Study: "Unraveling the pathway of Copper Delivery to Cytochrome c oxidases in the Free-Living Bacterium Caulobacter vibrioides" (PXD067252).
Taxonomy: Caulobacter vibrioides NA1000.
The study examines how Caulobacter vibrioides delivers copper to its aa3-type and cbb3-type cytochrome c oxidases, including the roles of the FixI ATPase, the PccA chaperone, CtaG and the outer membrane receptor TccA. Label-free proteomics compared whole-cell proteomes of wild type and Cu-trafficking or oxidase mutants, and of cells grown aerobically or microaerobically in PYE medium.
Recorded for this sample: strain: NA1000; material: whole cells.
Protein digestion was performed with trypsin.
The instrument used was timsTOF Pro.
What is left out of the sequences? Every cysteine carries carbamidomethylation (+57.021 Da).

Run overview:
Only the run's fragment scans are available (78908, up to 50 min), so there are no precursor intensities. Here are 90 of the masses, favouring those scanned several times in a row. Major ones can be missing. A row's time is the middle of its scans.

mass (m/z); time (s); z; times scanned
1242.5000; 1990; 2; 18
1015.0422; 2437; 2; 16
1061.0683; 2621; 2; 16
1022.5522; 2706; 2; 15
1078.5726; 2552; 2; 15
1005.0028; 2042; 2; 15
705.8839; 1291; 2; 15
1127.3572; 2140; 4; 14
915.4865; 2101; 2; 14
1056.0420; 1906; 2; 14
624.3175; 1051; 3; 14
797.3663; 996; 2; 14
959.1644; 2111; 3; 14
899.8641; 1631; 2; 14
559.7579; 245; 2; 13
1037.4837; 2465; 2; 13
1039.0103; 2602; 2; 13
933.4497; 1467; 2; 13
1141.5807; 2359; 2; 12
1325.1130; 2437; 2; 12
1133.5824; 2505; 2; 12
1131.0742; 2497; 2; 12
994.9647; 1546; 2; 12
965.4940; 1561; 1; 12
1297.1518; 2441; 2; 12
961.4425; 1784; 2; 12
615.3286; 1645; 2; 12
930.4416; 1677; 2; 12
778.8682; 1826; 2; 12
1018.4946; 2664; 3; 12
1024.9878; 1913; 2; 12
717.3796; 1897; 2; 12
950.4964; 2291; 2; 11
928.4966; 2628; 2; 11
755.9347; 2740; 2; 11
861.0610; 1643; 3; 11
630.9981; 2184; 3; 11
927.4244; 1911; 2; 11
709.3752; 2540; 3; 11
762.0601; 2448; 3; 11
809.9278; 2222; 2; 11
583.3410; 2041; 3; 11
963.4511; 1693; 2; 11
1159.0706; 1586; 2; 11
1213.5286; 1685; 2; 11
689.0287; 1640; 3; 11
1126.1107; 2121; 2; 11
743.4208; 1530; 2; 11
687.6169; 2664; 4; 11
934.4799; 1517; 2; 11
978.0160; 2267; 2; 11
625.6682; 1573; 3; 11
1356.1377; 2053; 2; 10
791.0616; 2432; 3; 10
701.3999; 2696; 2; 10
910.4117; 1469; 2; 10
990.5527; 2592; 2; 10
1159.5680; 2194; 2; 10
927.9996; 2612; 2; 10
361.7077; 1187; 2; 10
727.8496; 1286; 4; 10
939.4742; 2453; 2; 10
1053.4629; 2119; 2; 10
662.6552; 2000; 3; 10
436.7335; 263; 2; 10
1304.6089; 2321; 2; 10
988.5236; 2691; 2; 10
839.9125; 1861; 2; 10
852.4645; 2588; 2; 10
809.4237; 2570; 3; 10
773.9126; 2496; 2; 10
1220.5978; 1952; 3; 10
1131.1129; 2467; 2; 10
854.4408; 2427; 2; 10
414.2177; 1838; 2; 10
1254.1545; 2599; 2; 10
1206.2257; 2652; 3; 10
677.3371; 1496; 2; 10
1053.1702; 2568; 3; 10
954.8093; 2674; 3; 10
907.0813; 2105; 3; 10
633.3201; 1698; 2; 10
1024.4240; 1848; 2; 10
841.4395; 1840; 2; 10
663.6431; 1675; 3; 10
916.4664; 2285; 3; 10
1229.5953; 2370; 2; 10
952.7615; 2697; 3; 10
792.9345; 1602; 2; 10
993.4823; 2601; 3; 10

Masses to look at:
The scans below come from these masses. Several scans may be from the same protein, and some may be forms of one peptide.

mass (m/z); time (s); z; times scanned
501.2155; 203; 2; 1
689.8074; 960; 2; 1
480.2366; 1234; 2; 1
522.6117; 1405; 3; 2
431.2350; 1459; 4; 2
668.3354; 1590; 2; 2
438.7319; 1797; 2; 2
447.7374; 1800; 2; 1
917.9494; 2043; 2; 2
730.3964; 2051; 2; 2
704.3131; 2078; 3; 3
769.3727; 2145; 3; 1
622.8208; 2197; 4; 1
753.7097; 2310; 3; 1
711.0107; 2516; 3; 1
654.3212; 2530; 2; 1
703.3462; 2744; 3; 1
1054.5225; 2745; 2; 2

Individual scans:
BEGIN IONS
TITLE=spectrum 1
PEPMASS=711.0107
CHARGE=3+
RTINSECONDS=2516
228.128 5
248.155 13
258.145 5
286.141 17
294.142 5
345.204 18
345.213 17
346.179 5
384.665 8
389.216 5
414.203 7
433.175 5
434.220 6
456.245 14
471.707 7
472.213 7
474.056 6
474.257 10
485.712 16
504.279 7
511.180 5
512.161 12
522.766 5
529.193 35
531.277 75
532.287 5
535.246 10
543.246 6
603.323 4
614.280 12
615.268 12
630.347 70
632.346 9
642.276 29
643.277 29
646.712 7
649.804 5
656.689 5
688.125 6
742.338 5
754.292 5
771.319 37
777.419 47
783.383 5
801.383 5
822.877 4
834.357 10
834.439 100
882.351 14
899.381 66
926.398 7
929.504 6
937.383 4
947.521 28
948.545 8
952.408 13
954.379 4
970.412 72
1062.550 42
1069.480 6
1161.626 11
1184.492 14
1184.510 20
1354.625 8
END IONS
Top candidate: DPDSNIEQAVDLGFVGEPTK
Confidence: confident, 99%
Next best: none found
Protein: Acetylglutamate kinase (argB, B8GYF5)
Explained peaks: y_3 = 345.213, y_4 = 474.257, y_5 = 531.277, y_6 = 630.347, y_7 = 777.419, y_7++ = 389.216, y_8 = 834.439, y_9 = 947.521, y_10 = 1062.550, y_11 = 1161.626, b_5 = 529.193, b_6 = 642.276, b_7 = 771.319, b_8 = 899.381, b_9 = 970.412, b_10 = 1069.480, b_11 = 1184.510, b_13 = 1354.625, y_4-H2O = 456.245, y_9-H2O = 929.504, y_10-H2O++ = 522.766, b_5-H2O = 511.180, b_5-NH3 = 512.161, b_7-NH3 = 754.292, b_8-NH3 = 882.351, b_9-H2O = 952.408, a_6 = 614.280, internal-AVD = 286.141, internal-QAVD = 414.203

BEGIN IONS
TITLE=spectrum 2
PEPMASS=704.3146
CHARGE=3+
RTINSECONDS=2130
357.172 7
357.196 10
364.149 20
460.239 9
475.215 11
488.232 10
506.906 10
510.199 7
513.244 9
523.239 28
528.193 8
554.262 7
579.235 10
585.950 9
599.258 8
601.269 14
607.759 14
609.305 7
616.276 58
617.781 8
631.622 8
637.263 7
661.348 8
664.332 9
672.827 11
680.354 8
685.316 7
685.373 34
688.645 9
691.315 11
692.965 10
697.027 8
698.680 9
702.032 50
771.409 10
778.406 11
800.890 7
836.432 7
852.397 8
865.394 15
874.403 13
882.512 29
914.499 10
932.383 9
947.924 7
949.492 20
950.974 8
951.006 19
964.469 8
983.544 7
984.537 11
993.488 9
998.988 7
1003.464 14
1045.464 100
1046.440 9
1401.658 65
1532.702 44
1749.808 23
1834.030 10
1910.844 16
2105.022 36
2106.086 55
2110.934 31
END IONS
Top candidate: AEYSQMGLWPGEAHYTDR
Confidence: confident, 99%
Next best: none found
Protein: Pyrimidine monooxygenase RutA (rutA, B8H1Q4)
Explained peaks: y_4 = 554.262, y_5 = 691.315, y_9 = 1045.464, y_9++ = 523.239, y_10++ = 616.276, y_11++ = 672.827, y_12 = 1401.658, y_13 = 1532.702, y_15++ = 874.403, y_16 = 1910.844, b_3 = 364.149, b_5 = 579.235, y_10-NH3++ = 607.759, y_15-H2O++ = 865.394, precursor = 2110.934, internal-MGLW = 488.232, internal-YSQM = 510.199

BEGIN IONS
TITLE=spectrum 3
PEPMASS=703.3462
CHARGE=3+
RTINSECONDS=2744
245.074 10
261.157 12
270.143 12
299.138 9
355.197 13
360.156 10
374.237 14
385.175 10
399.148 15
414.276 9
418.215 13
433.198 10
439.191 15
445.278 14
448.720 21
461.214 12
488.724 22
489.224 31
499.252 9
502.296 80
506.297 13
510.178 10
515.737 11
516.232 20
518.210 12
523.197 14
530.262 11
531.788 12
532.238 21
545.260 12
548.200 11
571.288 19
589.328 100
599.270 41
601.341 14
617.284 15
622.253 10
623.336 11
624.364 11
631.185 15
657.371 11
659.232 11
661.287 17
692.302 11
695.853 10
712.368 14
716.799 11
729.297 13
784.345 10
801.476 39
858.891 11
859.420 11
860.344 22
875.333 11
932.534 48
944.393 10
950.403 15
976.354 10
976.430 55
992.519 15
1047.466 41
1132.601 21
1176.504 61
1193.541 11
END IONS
Top candidate: VTDEATMEVAEMVLSGAINK
Confidence: confident, 99%
Next best: none found
Protein: Acetylglutamate kinase (argB, B8GYF5)
Explained peaks: y_2 = 261.157, y_3 = 374.237, y_4 = 445.278, y_5 = 502.296, y_6 = 589.328, y_8 = 801.476, y_9 = 932.534, y_11 = 1132.601, b_5 = 516.232, b_6 = 617.284, b_9 = 976.430, b_10 = 1047.466, b_11 = 1176.504, b_6-H2O = 599.270, internal-DE = 245.074, internal-MEV = 360.156

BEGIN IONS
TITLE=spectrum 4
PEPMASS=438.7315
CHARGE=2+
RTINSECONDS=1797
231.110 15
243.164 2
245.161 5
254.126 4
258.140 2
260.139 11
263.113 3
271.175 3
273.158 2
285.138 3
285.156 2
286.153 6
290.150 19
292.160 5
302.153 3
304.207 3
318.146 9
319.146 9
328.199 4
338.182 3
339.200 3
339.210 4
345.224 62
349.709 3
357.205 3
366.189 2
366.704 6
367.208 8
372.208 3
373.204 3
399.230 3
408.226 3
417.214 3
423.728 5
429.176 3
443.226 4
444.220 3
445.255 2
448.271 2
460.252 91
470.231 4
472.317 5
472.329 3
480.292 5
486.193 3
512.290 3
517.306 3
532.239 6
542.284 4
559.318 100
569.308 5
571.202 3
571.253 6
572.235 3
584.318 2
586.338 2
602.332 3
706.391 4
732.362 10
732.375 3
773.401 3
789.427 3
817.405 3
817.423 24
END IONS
Top candidate: ST(-h2o)FVDGLR
Confidence: likely, 70%
Next best: S(-h2o)TFVDGLR [unlikely, 20%]
Protein: Acetylglutamate kinase (argB, B8GYF5)
Explained peaks, taking the likeliest candidate: y_3 = 345.224, y_4 = 460.252, y_5 = 559.318, y_6 = 706.391, y_7 = 789.427, b_3 = 318.146, b_4 = 417.214, b_5 = 532.239, y_2-NH3 = 271.175, y_3-NH3 = 328.199, y_4-NH3 = 443.226, b_6-H2O = 571.253, a_3 = 290.150

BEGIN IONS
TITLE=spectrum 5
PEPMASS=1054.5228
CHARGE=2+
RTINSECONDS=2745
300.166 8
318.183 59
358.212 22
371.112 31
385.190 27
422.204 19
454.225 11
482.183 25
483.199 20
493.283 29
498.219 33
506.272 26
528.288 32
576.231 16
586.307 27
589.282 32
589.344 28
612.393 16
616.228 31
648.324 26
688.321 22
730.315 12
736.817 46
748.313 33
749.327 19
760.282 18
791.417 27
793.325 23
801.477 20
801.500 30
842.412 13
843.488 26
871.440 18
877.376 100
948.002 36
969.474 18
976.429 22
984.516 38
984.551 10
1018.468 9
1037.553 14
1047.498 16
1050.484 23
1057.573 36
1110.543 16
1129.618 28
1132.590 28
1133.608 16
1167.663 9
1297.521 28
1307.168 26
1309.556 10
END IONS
Same neutral mass as scan 3, in a different charge state and at about the same time. The peaks in common include that scan's b_9, y_8 and y_11.
Top candidate: VTDEATMEVAEMVLSGAINK
Confidence: possible, 60%
Next best: none found
Protein: Acetylglutamate kinase (argB, B8GYF5), if the peptide is right
Explained peaks: y_8 = 801.477, y_11 = 1132.590, b_7 = 748.313, b_8 = 877.376, b_9 = 976.429, b_5-H2O = 498.219, b_7-H2O = 730.315

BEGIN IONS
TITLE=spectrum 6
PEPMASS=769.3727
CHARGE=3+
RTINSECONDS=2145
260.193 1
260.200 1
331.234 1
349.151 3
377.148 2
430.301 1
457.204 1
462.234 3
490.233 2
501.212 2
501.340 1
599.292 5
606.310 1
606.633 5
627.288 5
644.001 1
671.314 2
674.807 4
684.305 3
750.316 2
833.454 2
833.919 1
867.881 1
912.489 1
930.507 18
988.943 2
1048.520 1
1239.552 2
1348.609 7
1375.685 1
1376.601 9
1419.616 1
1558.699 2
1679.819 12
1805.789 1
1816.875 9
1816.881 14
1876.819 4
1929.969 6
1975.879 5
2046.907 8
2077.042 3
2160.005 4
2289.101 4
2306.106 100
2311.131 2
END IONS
Top candidate: GGDFIHGFTYSGHPTCAAVALK
Confidence: confident, 99%
Next best: none found
Protein: Acetyl ornithine aminotransferase (CCNA_03233, A0A0H3CBV1)
Explained peaks: y_2 = 260.200, y_3 = 331.234, y_4 = 430.301, y_5 = 501.340, y_8 = 833.454, y_9 = 930.507, y_12++ = 606.310, y_16 = 1679.819, y_17 = 1816.881, y_18 = 1929.969, y_19 = 2077.042, b_4 = 377.148, b_5 = 490.233, b_6 = 627.288, b_7 = 684.305, b_12 = 1239.552, b_13 = 1376.601, b_16++ = 867.881, b_17 = 1805.789, b_18 = 1876.819, b_19 = 1975.879, b_20 = 2046.907, b_21 = 2160.005, y_9-H2O = 912.489, a_4 = 349.151, a_5 = 462.234, a_6 = 599.292, a_13 = 1348.609, precursor = 2306.106, internal-PTCAA = 501.212

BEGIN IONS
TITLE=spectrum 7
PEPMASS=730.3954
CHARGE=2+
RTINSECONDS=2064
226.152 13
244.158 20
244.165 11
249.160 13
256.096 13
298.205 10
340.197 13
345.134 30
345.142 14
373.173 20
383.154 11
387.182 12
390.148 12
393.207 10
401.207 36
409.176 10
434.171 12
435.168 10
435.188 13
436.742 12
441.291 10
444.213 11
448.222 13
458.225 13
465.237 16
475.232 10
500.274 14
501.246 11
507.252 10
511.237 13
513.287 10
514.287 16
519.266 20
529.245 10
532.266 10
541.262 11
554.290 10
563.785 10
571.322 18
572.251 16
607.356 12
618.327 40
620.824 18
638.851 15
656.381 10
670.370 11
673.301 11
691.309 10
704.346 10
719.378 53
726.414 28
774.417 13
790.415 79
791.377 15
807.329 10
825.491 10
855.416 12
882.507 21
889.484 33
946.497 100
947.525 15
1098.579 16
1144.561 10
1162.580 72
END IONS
Top candidate: ALIDTGVATGGM(ox)IPK
Confidence: confident, 99%
Next best: none found
Protein: Acetylglutamate kinase (argB, B8GYF5)
Explained peaks: y_2 = 244.165, y_6 = 618.327, y_7 = 719.378, y_8 = 790.415, y_9 = 889.484, y_10 = 946.497, y_12 = 1162.580, b_5 = 514.287, b_7 = 670.370, y_8-CH4SO = 726.414, y_10-CH4SO = 882.507, y_10-NH3++ = 465.237, y_12-CH4SO = 1098.579, y_12-H2O = 1144.561, internal-DTGV = 373.173

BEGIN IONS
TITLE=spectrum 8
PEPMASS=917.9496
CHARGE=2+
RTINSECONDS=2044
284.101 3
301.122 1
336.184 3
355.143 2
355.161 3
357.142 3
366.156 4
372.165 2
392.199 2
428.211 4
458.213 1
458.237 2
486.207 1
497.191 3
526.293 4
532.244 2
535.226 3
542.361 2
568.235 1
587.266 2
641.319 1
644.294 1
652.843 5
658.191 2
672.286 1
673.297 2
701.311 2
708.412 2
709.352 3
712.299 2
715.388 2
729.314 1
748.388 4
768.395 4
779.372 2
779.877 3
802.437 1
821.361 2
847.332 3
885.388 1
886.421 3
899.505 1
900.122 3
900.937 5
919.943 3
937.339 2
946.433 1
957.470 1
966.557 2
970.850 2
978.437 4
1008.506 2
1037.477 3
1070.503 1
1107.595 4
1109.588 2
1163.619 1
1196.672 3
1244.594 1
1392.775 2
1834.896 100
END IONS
Top candidate: WNAYHGSTVAGVSLGGMK
Confidence: probable, 90%
Next best: none found
Protein: Acetyl ornithine aminotransferase (CCNA_03233, A0A0H3CBV1)
Explained peaks: y_4 = 392.199, y_8 = 748.388, y_13 = 1163.619, b_3 = 372.165, b_4 = 535.226, b_5 = 672.286, b_6 = 729.314, b_16++ = 779.372, b_2-NH3 = 284.101, b_3-NH3 = 355.143, a_5 = 644.294, a_6 = 701.311, b_16++ iso1 = 779.877

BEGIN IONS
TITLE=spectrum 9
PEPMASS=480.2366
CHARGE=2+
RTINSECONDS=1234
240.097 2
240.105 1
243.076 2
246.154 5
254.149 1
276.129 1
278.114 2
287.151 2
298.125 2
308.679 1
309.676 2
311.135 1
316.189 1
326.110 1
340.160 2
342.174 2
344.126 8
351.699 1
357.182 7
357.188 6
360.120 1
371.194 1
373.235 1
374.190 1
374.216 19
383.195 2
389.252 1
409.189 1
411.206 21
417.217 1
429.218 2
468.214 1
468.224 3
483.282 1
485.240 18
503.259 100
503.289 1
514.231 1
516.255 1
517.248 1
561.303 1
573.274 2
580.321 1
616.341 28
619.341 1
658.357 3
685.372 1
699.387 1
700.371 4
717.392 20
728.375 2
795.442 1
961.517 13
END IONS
Top candidate: (pyro)-EMTIEQAR
Confidence: likely, 75%
Next best: none found
Protein: Acetylglutamate kinase (argB, B8GYF5), if the peptide is right
Explained peaks: y_2 = 246.154, y_3 = 374.216, y_4 = 503.259, y_5 = 616.341, y_5++ = 308.679, y_6 = 717.392, b_2 = 243.076, b_3 = 344.126, y_3-NH3 = 357.188, y_4-H2O = 485.240, y_6-H2O = 699.387, y_6-NH3 = 700.371, internal-IEQ = 371.194

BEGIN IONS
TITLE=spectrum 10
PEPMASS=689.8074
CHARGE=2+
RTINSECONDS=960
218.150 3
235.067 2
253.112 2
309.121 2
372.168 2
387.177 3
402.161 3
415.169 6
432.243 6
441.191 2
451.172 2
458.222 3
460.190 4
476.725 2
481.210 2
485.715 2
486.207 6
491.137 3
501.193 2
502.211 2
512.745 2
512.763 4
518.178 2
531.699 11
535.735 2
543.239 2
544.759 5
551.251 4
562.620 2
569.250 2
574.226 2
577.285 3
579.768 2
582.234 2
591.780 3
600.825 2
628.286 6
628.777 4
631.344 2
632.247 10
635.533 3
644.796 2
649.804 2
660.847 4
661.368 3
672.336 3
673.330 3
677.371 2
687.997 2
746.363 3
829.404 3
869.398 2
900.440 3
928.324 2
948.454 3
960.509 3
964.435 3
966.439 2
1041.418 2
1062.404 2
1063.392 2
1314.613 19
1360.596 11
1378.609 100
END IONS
Top candidate: YGGHAM(ox)GQEDVAK
Confidence: probable, 90%
Next best: none found
Protein: Acetylglutamate kinase (argB, B8GYF5)
Explained peaks: y_2 = 218.150, y_4 = 432.243, y_7 = 746.363, y_9 = 964.435, y_10++ = 551.251, y_11++ = 579.768, b_4 = 415.169, b_5 = 486.207, b_10 = 1062.404, b_10++ = 531.699, y_8-CH4SO = 829.404, y_9-CH4SO = 900.440, a_4 = 387.177, precursor = 1378.609

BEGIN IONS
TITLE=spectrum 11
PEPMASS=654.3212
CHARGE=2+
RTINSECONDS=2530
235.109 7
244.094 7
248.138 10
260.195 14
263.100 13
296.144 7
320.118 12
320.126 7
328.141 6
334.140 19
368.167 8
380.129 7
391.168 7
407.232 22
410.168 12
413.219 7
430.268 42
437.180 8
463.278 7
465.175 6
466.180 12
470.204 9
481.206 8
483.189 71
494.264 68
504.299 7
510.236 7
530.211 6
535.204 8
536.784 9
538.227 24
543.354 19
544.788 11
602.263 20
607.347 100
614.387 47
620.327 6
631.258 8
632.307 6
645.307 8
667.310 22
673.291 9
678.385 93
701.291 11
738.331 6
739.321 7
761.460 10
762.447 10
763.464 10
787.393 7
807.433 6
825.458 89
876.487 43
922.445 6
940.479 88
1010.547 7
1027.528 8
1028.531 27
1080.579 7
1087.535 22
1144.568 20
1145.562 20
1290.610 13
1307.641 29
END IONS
Top candidate: YGFDFALSM(ox)IK
Confidence: confident, 99%
Next best: none found
Protein: Pyrimidine monooxygenase RutA (rutA, B8H1Q4)
Explained peaks: y_2 = 260.195, y_3 = 407.232, y_4 = 494.264, y_5 = 607.347, y_6 = 678.385, y_7 = 825.458, y_8 = 940.479, y_10 = 1144.568, b_4 = 483.189, b_6 = 701.291, y_4-CH4SO = 430.268, y_6-CH4SO = 614.387, y_7-CH4SO = 761.460, y_8-CH4SO = 876.487, b_4-H2O = 465.175, precursor = 1307.641, internal-FD-CO = 235.109, internal-FD = 263.100, internal-GFD = 320.126, internal-DFA = 334.140, internal-FDF = 410.168, internal-FDFA = 481.206, y_10 iso1 = 1145.562

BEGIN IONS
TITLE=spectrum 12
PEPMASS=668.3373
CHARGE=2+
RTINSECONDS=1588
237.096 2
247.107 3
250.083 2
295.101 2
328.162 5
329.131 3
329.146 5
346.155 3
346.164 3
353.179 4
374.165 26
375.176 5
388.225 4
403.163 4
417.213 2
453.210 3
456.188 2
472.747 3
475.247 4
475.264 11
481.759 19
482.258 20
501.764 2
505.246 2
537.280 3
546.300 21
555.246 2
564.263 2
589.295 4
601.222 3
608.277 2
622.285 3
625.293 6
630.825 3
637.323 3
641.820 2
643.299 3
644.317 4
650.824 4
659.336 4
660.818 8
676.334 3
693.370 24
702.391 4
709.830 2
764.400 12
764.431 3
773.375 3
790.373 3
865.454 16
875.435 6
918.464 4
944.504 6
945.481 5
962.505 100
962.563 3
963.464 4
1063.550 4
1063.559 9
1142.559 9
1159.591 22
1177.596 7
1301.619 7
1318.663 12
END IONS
Top candidate: GTNTPTAFASVNR
Confidence: confident, 99%
Next best: none found
Protein: Pyrimidine monooxygenase RutA (rutA, B8H1Q4)
Explained peaks: y_3 = 388.225, y_4 = 475.264, y_5 = 546.300, y_6 = 693.370, y_7 = 764.400, y_8 = 865.454, y_9 = 962.505, y_9++ = 481.759, y_10 = 1063.550, y_11 = 1177.596, y_11++ = 589.295, b_4 = 374.165, b_7 = 643.299, b_8 = 790.373, y_6-NH3 = 676.334, y_9-H2O = 944.504, y_9-NH3 = 945.481, y_9-H2O++ = 472.747, y_11-H2O = 1159.591, y_12-H2O++ = 630.825, b_5-H2O = 453.210, b_6-NH3 = 555.246, b_7-H2O = 625.293, precursor-H2O++ = 659.336, internal-PTAF = 417.213, y_9++ iso1 = 482.258

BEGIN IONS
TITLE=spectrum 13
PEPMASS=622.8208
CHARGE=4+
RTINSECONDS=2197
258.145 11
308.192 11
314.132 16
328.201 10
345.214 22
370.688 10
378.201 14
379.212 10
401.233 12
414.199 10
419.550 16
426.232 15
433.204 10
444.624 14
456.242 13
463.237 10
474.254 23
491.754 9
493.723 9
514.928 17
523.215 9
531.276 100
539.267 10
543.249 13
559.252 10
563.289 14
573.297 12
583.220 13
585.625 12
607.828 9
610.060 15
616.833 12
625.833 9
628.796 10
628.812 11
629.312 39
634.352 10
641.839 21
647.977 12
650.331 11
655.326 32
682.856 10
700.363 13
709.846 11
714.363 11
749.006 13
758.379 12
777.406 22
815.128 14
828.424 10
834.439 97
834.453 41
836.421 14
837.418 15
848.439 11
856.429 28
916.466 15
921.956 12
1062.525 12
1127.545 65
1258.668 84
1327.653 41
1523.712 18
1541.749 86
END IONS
Against scan 1, this peptide measures about 357.24 Da heavier. Shared peaks include scan 1's y_3, y_4, y_5, y_7 and y_8. Moved by the same mass: that scan's b_9 to 1327.653 (b_12 here), b_11 to 1541.749 (b_14 here).
Top candidate: TKKDPDSNIEQAVDLGFVGEPTK
Confidence: probable, 90%
Next best: none found
Protein: Acetylglutamate kinase (argB, B8GYF5)
Explained peaks: y_3 = 345.214, y_4 = 474.254, y_5 = 531.276, y_7 = 777.406, y_8 = 834.439, y_12++ = 616.833, b_11++ = 628.812, b_11+++ = 419.550, b_12 = 1327.653, b_14 = 1541.749, b_16++ = 856.429, y_12-H2O++ = 607.828, b_4-NH3 = 456.242, b_9-NH3++ = 491.754, b_12-H2O++ = 655.326, internal-QAVD = 414.199

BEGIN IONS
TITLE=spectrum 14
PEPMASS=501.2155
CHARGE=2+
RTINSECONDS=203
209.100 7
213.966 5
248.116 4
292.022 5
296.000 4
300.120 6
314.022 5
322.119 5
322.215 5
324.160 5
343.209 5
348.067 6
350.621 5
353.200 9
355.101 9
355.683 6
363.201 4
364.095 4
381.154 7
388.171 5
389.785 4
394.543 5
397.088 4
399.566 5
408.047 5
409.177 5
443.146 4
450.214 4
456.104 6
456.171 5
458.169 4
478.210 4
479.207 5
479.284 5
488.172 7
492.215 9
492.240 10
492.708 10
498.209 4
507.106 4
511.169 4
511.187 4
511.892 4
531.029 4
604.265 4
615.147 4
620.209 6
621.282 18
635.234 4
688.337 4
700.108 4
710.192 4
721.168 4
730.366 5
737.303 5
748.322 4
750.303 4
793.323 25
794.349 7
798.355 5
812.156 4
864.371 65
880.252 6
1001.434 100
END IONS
Top candidate: HAGDEETSR
Confidence: confident, 99%
Next best: none found
Protein: Nucleotidyltransferase-like domain-containing protein (CCNA_00992, A0A0H3C579)
Explained peaks: y_3 = 363.201, y_4 = 492.240, y_5 = 621.282, y_7 = 793.323, y_8 = 864.371, b_2 = 209.100, b_4 = 381.154, y_5-NH3 = 604.265, y_7-H2O++ = 388.171, b_3-H2O = 248.116, precursor-H2O++ = 492.215, precursor-NH3++ = 492.708

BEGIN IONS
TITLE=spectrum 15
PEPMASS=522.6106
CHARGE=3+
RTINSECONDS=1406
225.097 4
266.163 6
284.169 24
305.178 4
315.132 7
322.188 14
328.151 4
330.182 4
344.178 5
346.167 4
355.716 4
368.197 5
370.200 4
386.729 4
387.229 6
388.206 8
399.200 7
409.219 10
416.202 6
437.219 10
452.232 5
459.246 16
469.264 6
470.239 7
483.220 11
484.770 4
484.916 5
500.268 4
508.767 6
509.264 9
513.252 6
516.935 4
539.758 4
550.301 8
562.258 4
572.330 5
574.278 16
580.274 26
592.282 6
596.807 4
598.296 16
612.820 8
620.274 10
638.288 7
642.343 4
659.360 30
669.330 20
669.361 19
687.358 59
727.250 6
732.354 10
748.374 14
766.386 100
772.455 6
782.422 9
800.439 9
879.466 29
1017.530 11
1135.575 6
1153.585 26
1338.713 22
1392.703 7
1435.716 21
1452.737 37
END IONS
Top candidate: LDLAHHLPAQADHK
Confidence: confident, 99%
Next best: none found
Protein: Acetyl ornithine aminotransferase (CCNA_03233, A0A0H3CBV1)
Explained peaks: y_2 = 284.169, y_3 = 399.200, y_4 = 470.239, y_5 = 598.296, y_6 = 669.330, y_7 = 766.386, y_8 = 879.466, y_9++ = 508.767, y_10 = 1153.585, y_11++ = 612.820, y_12++ = 669.361, y_13 = 1452.737, y_13+++ = 484.916, b_5 = 550.301, b_6 = 687.358, b_6++ = 344.178, b_7 = 800.439, b_9++ = 484.770, y_2-H2O = 266.163, y_4-H2O = 452.232, y_7-H2O = 748.374, y_10-H2O = 1135.575, y_13-NH3 = 1435.716, b_7-H2O = 782.422, a_6 = 659.360, precursor-NH3+++ = 516.935, internal-QAD = 315.132, internal-LAH = 322.188, internal-LAHH = 459.246, internal-PAQAD = 483.220

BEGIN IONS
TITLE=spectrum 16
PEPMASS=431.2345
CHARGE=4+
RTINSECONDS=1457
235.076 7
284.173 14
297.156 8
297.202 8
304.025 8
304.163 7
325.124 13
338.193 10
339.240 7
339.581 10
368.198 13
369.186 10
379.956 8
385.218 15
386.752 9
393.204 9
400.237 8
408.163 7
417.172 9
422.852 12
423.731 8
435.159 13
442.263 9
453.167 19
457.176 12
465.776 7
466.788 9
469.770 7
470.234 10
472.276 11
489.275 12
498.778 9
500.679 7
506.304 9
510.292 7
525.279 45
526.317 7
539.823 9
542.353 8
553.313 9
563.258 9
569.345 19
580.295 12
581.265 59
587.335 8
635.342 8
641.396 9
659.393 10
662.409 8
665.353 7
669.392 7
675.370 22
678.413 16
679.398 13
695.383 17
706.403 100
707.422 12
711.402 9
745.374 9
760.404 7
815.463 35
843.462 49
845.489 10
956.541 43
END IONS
Against scan 15, this peptide measures about 156.10 Da heavier. Shared peaks include scan 15's y_2 and y_4. Moved by the same mass: that scan's b_5 to 706.403 (b_6 here), b_6 to 843.462 (b_7 here), b_7 to 956.541 (b_8 here).
Top candidate: RLDLAHHLPAQADHK
Confidence: confident, 99%
Next best: none found
Protein: Acetyl ornithine aminotransferase (CCNA_03233, A0A0H3CBV1)
Explained peaks: y_2 = 284.173, y_4 = 470.234, b_3 = 385.218, b_5 = 569.345, b_6 = 706.403, b_7 = 843.462, b_8 = 956.541, y_5-NH3 = 581.265, b_3-NH3 = 368.198, b_8-H2O++ = 469.770, a_7 = 815.463, internal-PAQ = 297.156

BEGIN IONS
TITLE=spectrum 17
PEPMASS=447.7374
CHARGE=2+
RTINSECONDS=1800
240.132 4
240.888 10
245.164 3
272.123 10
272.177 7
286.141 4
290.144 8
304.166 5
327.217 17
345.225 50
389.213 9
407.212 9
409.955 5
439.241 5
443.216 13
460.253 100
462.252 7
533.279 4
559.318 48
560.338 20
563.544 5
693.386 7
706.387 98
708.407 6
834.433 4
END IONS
Top candidate: STFVDGLR
Confidence: confident, 99%
Next best: none found
Protein: Acetylglutamate kinase (argB, B8GYF5)
Explained peaks: y_3 = 345.225, y_4 = 460.253, y_5 = 559.318, y_6 = 706.387, internal-VDG = 272.123, internal-DGL = 286.141

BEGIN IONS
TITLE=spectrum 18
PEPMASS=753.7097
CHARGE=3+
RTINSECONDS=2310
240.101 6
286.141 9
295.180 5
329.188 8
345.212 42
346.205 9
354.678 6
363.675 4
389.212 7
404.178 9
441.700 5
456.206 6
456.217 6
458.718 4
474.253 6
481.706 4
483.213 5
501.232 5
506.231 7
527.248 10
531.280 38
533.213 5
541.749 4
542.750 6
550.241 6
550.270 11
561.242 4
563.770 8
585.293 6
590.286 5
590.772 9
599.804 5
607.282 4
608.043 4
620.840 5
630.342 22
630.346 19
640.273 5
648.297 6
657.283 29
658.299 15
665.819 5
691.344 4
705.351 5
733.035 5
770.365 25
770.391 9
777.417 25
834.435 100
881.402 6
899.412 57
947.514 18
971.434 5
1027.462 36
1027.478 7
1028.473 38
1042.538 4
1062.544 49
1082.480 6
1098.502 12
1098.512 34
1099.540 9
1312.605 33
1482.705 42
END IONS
Compared with scan 1, the neutral mass is about 128.10 Da heavier. Recurring here: that scan's y_4, y_5, y_6, y_7, y_7++, y_8, y_9 and y_10. Moved by the same mass: scan 1's b_5 to 657.283 (b_6 here), b_6 to 770.365 (b_7 here), b_7 to 899.412 (b_8 here), b_8 to 1027.462 (b_9 here), b_9 to 1098.502 (b_10 here).
Top candidate: KDPDSNIEQAVDLGFVGEPTK
Confidence: confident, 99%
Next best: none found
Protein: Acetylglutamate kinase (argB, B8GYF5)
Explained peaks: y_3 = 345.212, y_4 = 474.253, y_5 = 531.280, y_6 = 630.346, y_7 = 777.417, y_7++ = 389.212, y_8 = 834.435, y_9 = 947.514, y_10 = 1062.544, b_4 = 456.206, b_6 = 657.283, b_7 = 770.365, b_8 = 899.412, b_9 = 1027.462, b_10 = 1098.502, b_12 = 1312.605, b_14 = 1482.705, b_8-H2O = 881.402, b_8-NH3++ = 441.700, b_11-H2O++ = 590.286, b_11-NH3++ = 590.772, b_12-NH3++ = 648.297, internal-AVD = 286.141, internal-PDSNI = 527.248, b_9 iso1 = 1028.473

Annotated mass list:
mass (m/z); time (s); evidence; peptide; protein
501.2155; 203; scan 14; HAGDEETSR; Nucleotidyltransferase-like domain-containing protein (A0A0H3C579)
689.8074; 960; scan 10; YGGHAM(ox)GQEDVAK; argB
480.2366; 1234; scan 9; (pyro)-EMTIEQAR (uncertain); argB, if the peptide is right
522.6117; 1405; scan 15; LDLAHHLPAQADHK; Acetyl ornithine aminotransferase (A0A0H3CBV1)
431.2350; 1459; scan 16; RLDLAHHLPAQADHK; Acetyl ornithine aminotransferase (A0A0H3CBV1)
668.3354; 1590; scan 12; GTNTPTAFASVNR; rutA
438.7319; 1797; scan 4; ST(-h2o)FVDGLR (site uncertain); argB
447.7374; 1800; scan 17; STFVDGLR; argB
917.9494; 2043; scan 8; WNAYHGSTVAGVSLGGMK; Acetyl ornithine aminotransferase (A0A0H3CBV1)
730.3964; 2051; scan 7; ALIDTGVATGGM(ox)IPK; argB
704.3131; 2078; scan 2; AEYSQMGLWPGEAHYTDR; rutA
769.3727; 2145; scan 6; GGDFIHGFTYSGHPTCAAVALK; Acetyl ornithine aminotransferase (A0A0H3CBV1)
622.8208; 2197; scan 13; TKKDPDSNIEQAVDLGFVGEPTK; argB
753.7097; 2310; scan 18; KDPDSNIEQAVDLGFVGEPTK; argB
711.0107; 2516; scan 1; DPDSNIEQAVDLGFVGEPTK; argB
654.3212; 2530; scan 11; YGFDFALSM(ox)IK; rutA
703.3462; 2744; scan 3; VTDEATMEVAEMVLSGAINK; argB
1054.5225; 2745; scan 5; VTDEATMEVAEMVLSGAINK (uncertain); argB, if the peptide is right

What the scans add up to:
- Scans 1, 3, 4, 7, 10, 13, 17 and 18: 7 peptides of Acetylglutamate kinase (argB, B8GYF5). These scans cover residues 35-47, 84-111, 147-169 and 248-262 of its 304 residues. Scans 5 and 9 may belong here too.
- Scans 2, 11 and 12: 3 peptides of Pyrimidine monooxygenase RutA (rutA, B8H1Q4). These scans cover residues 40-50, 123-140 and 209-221 of its 354 residues.
- Scans 6, 8, 15 and 16: 4 peptides of Acetyl ornithine aminotransferase (CCNA_03233, A0A0H3CBV1). These scans cover residues 15-29, 154-171 and 318-339 of its 467 residues.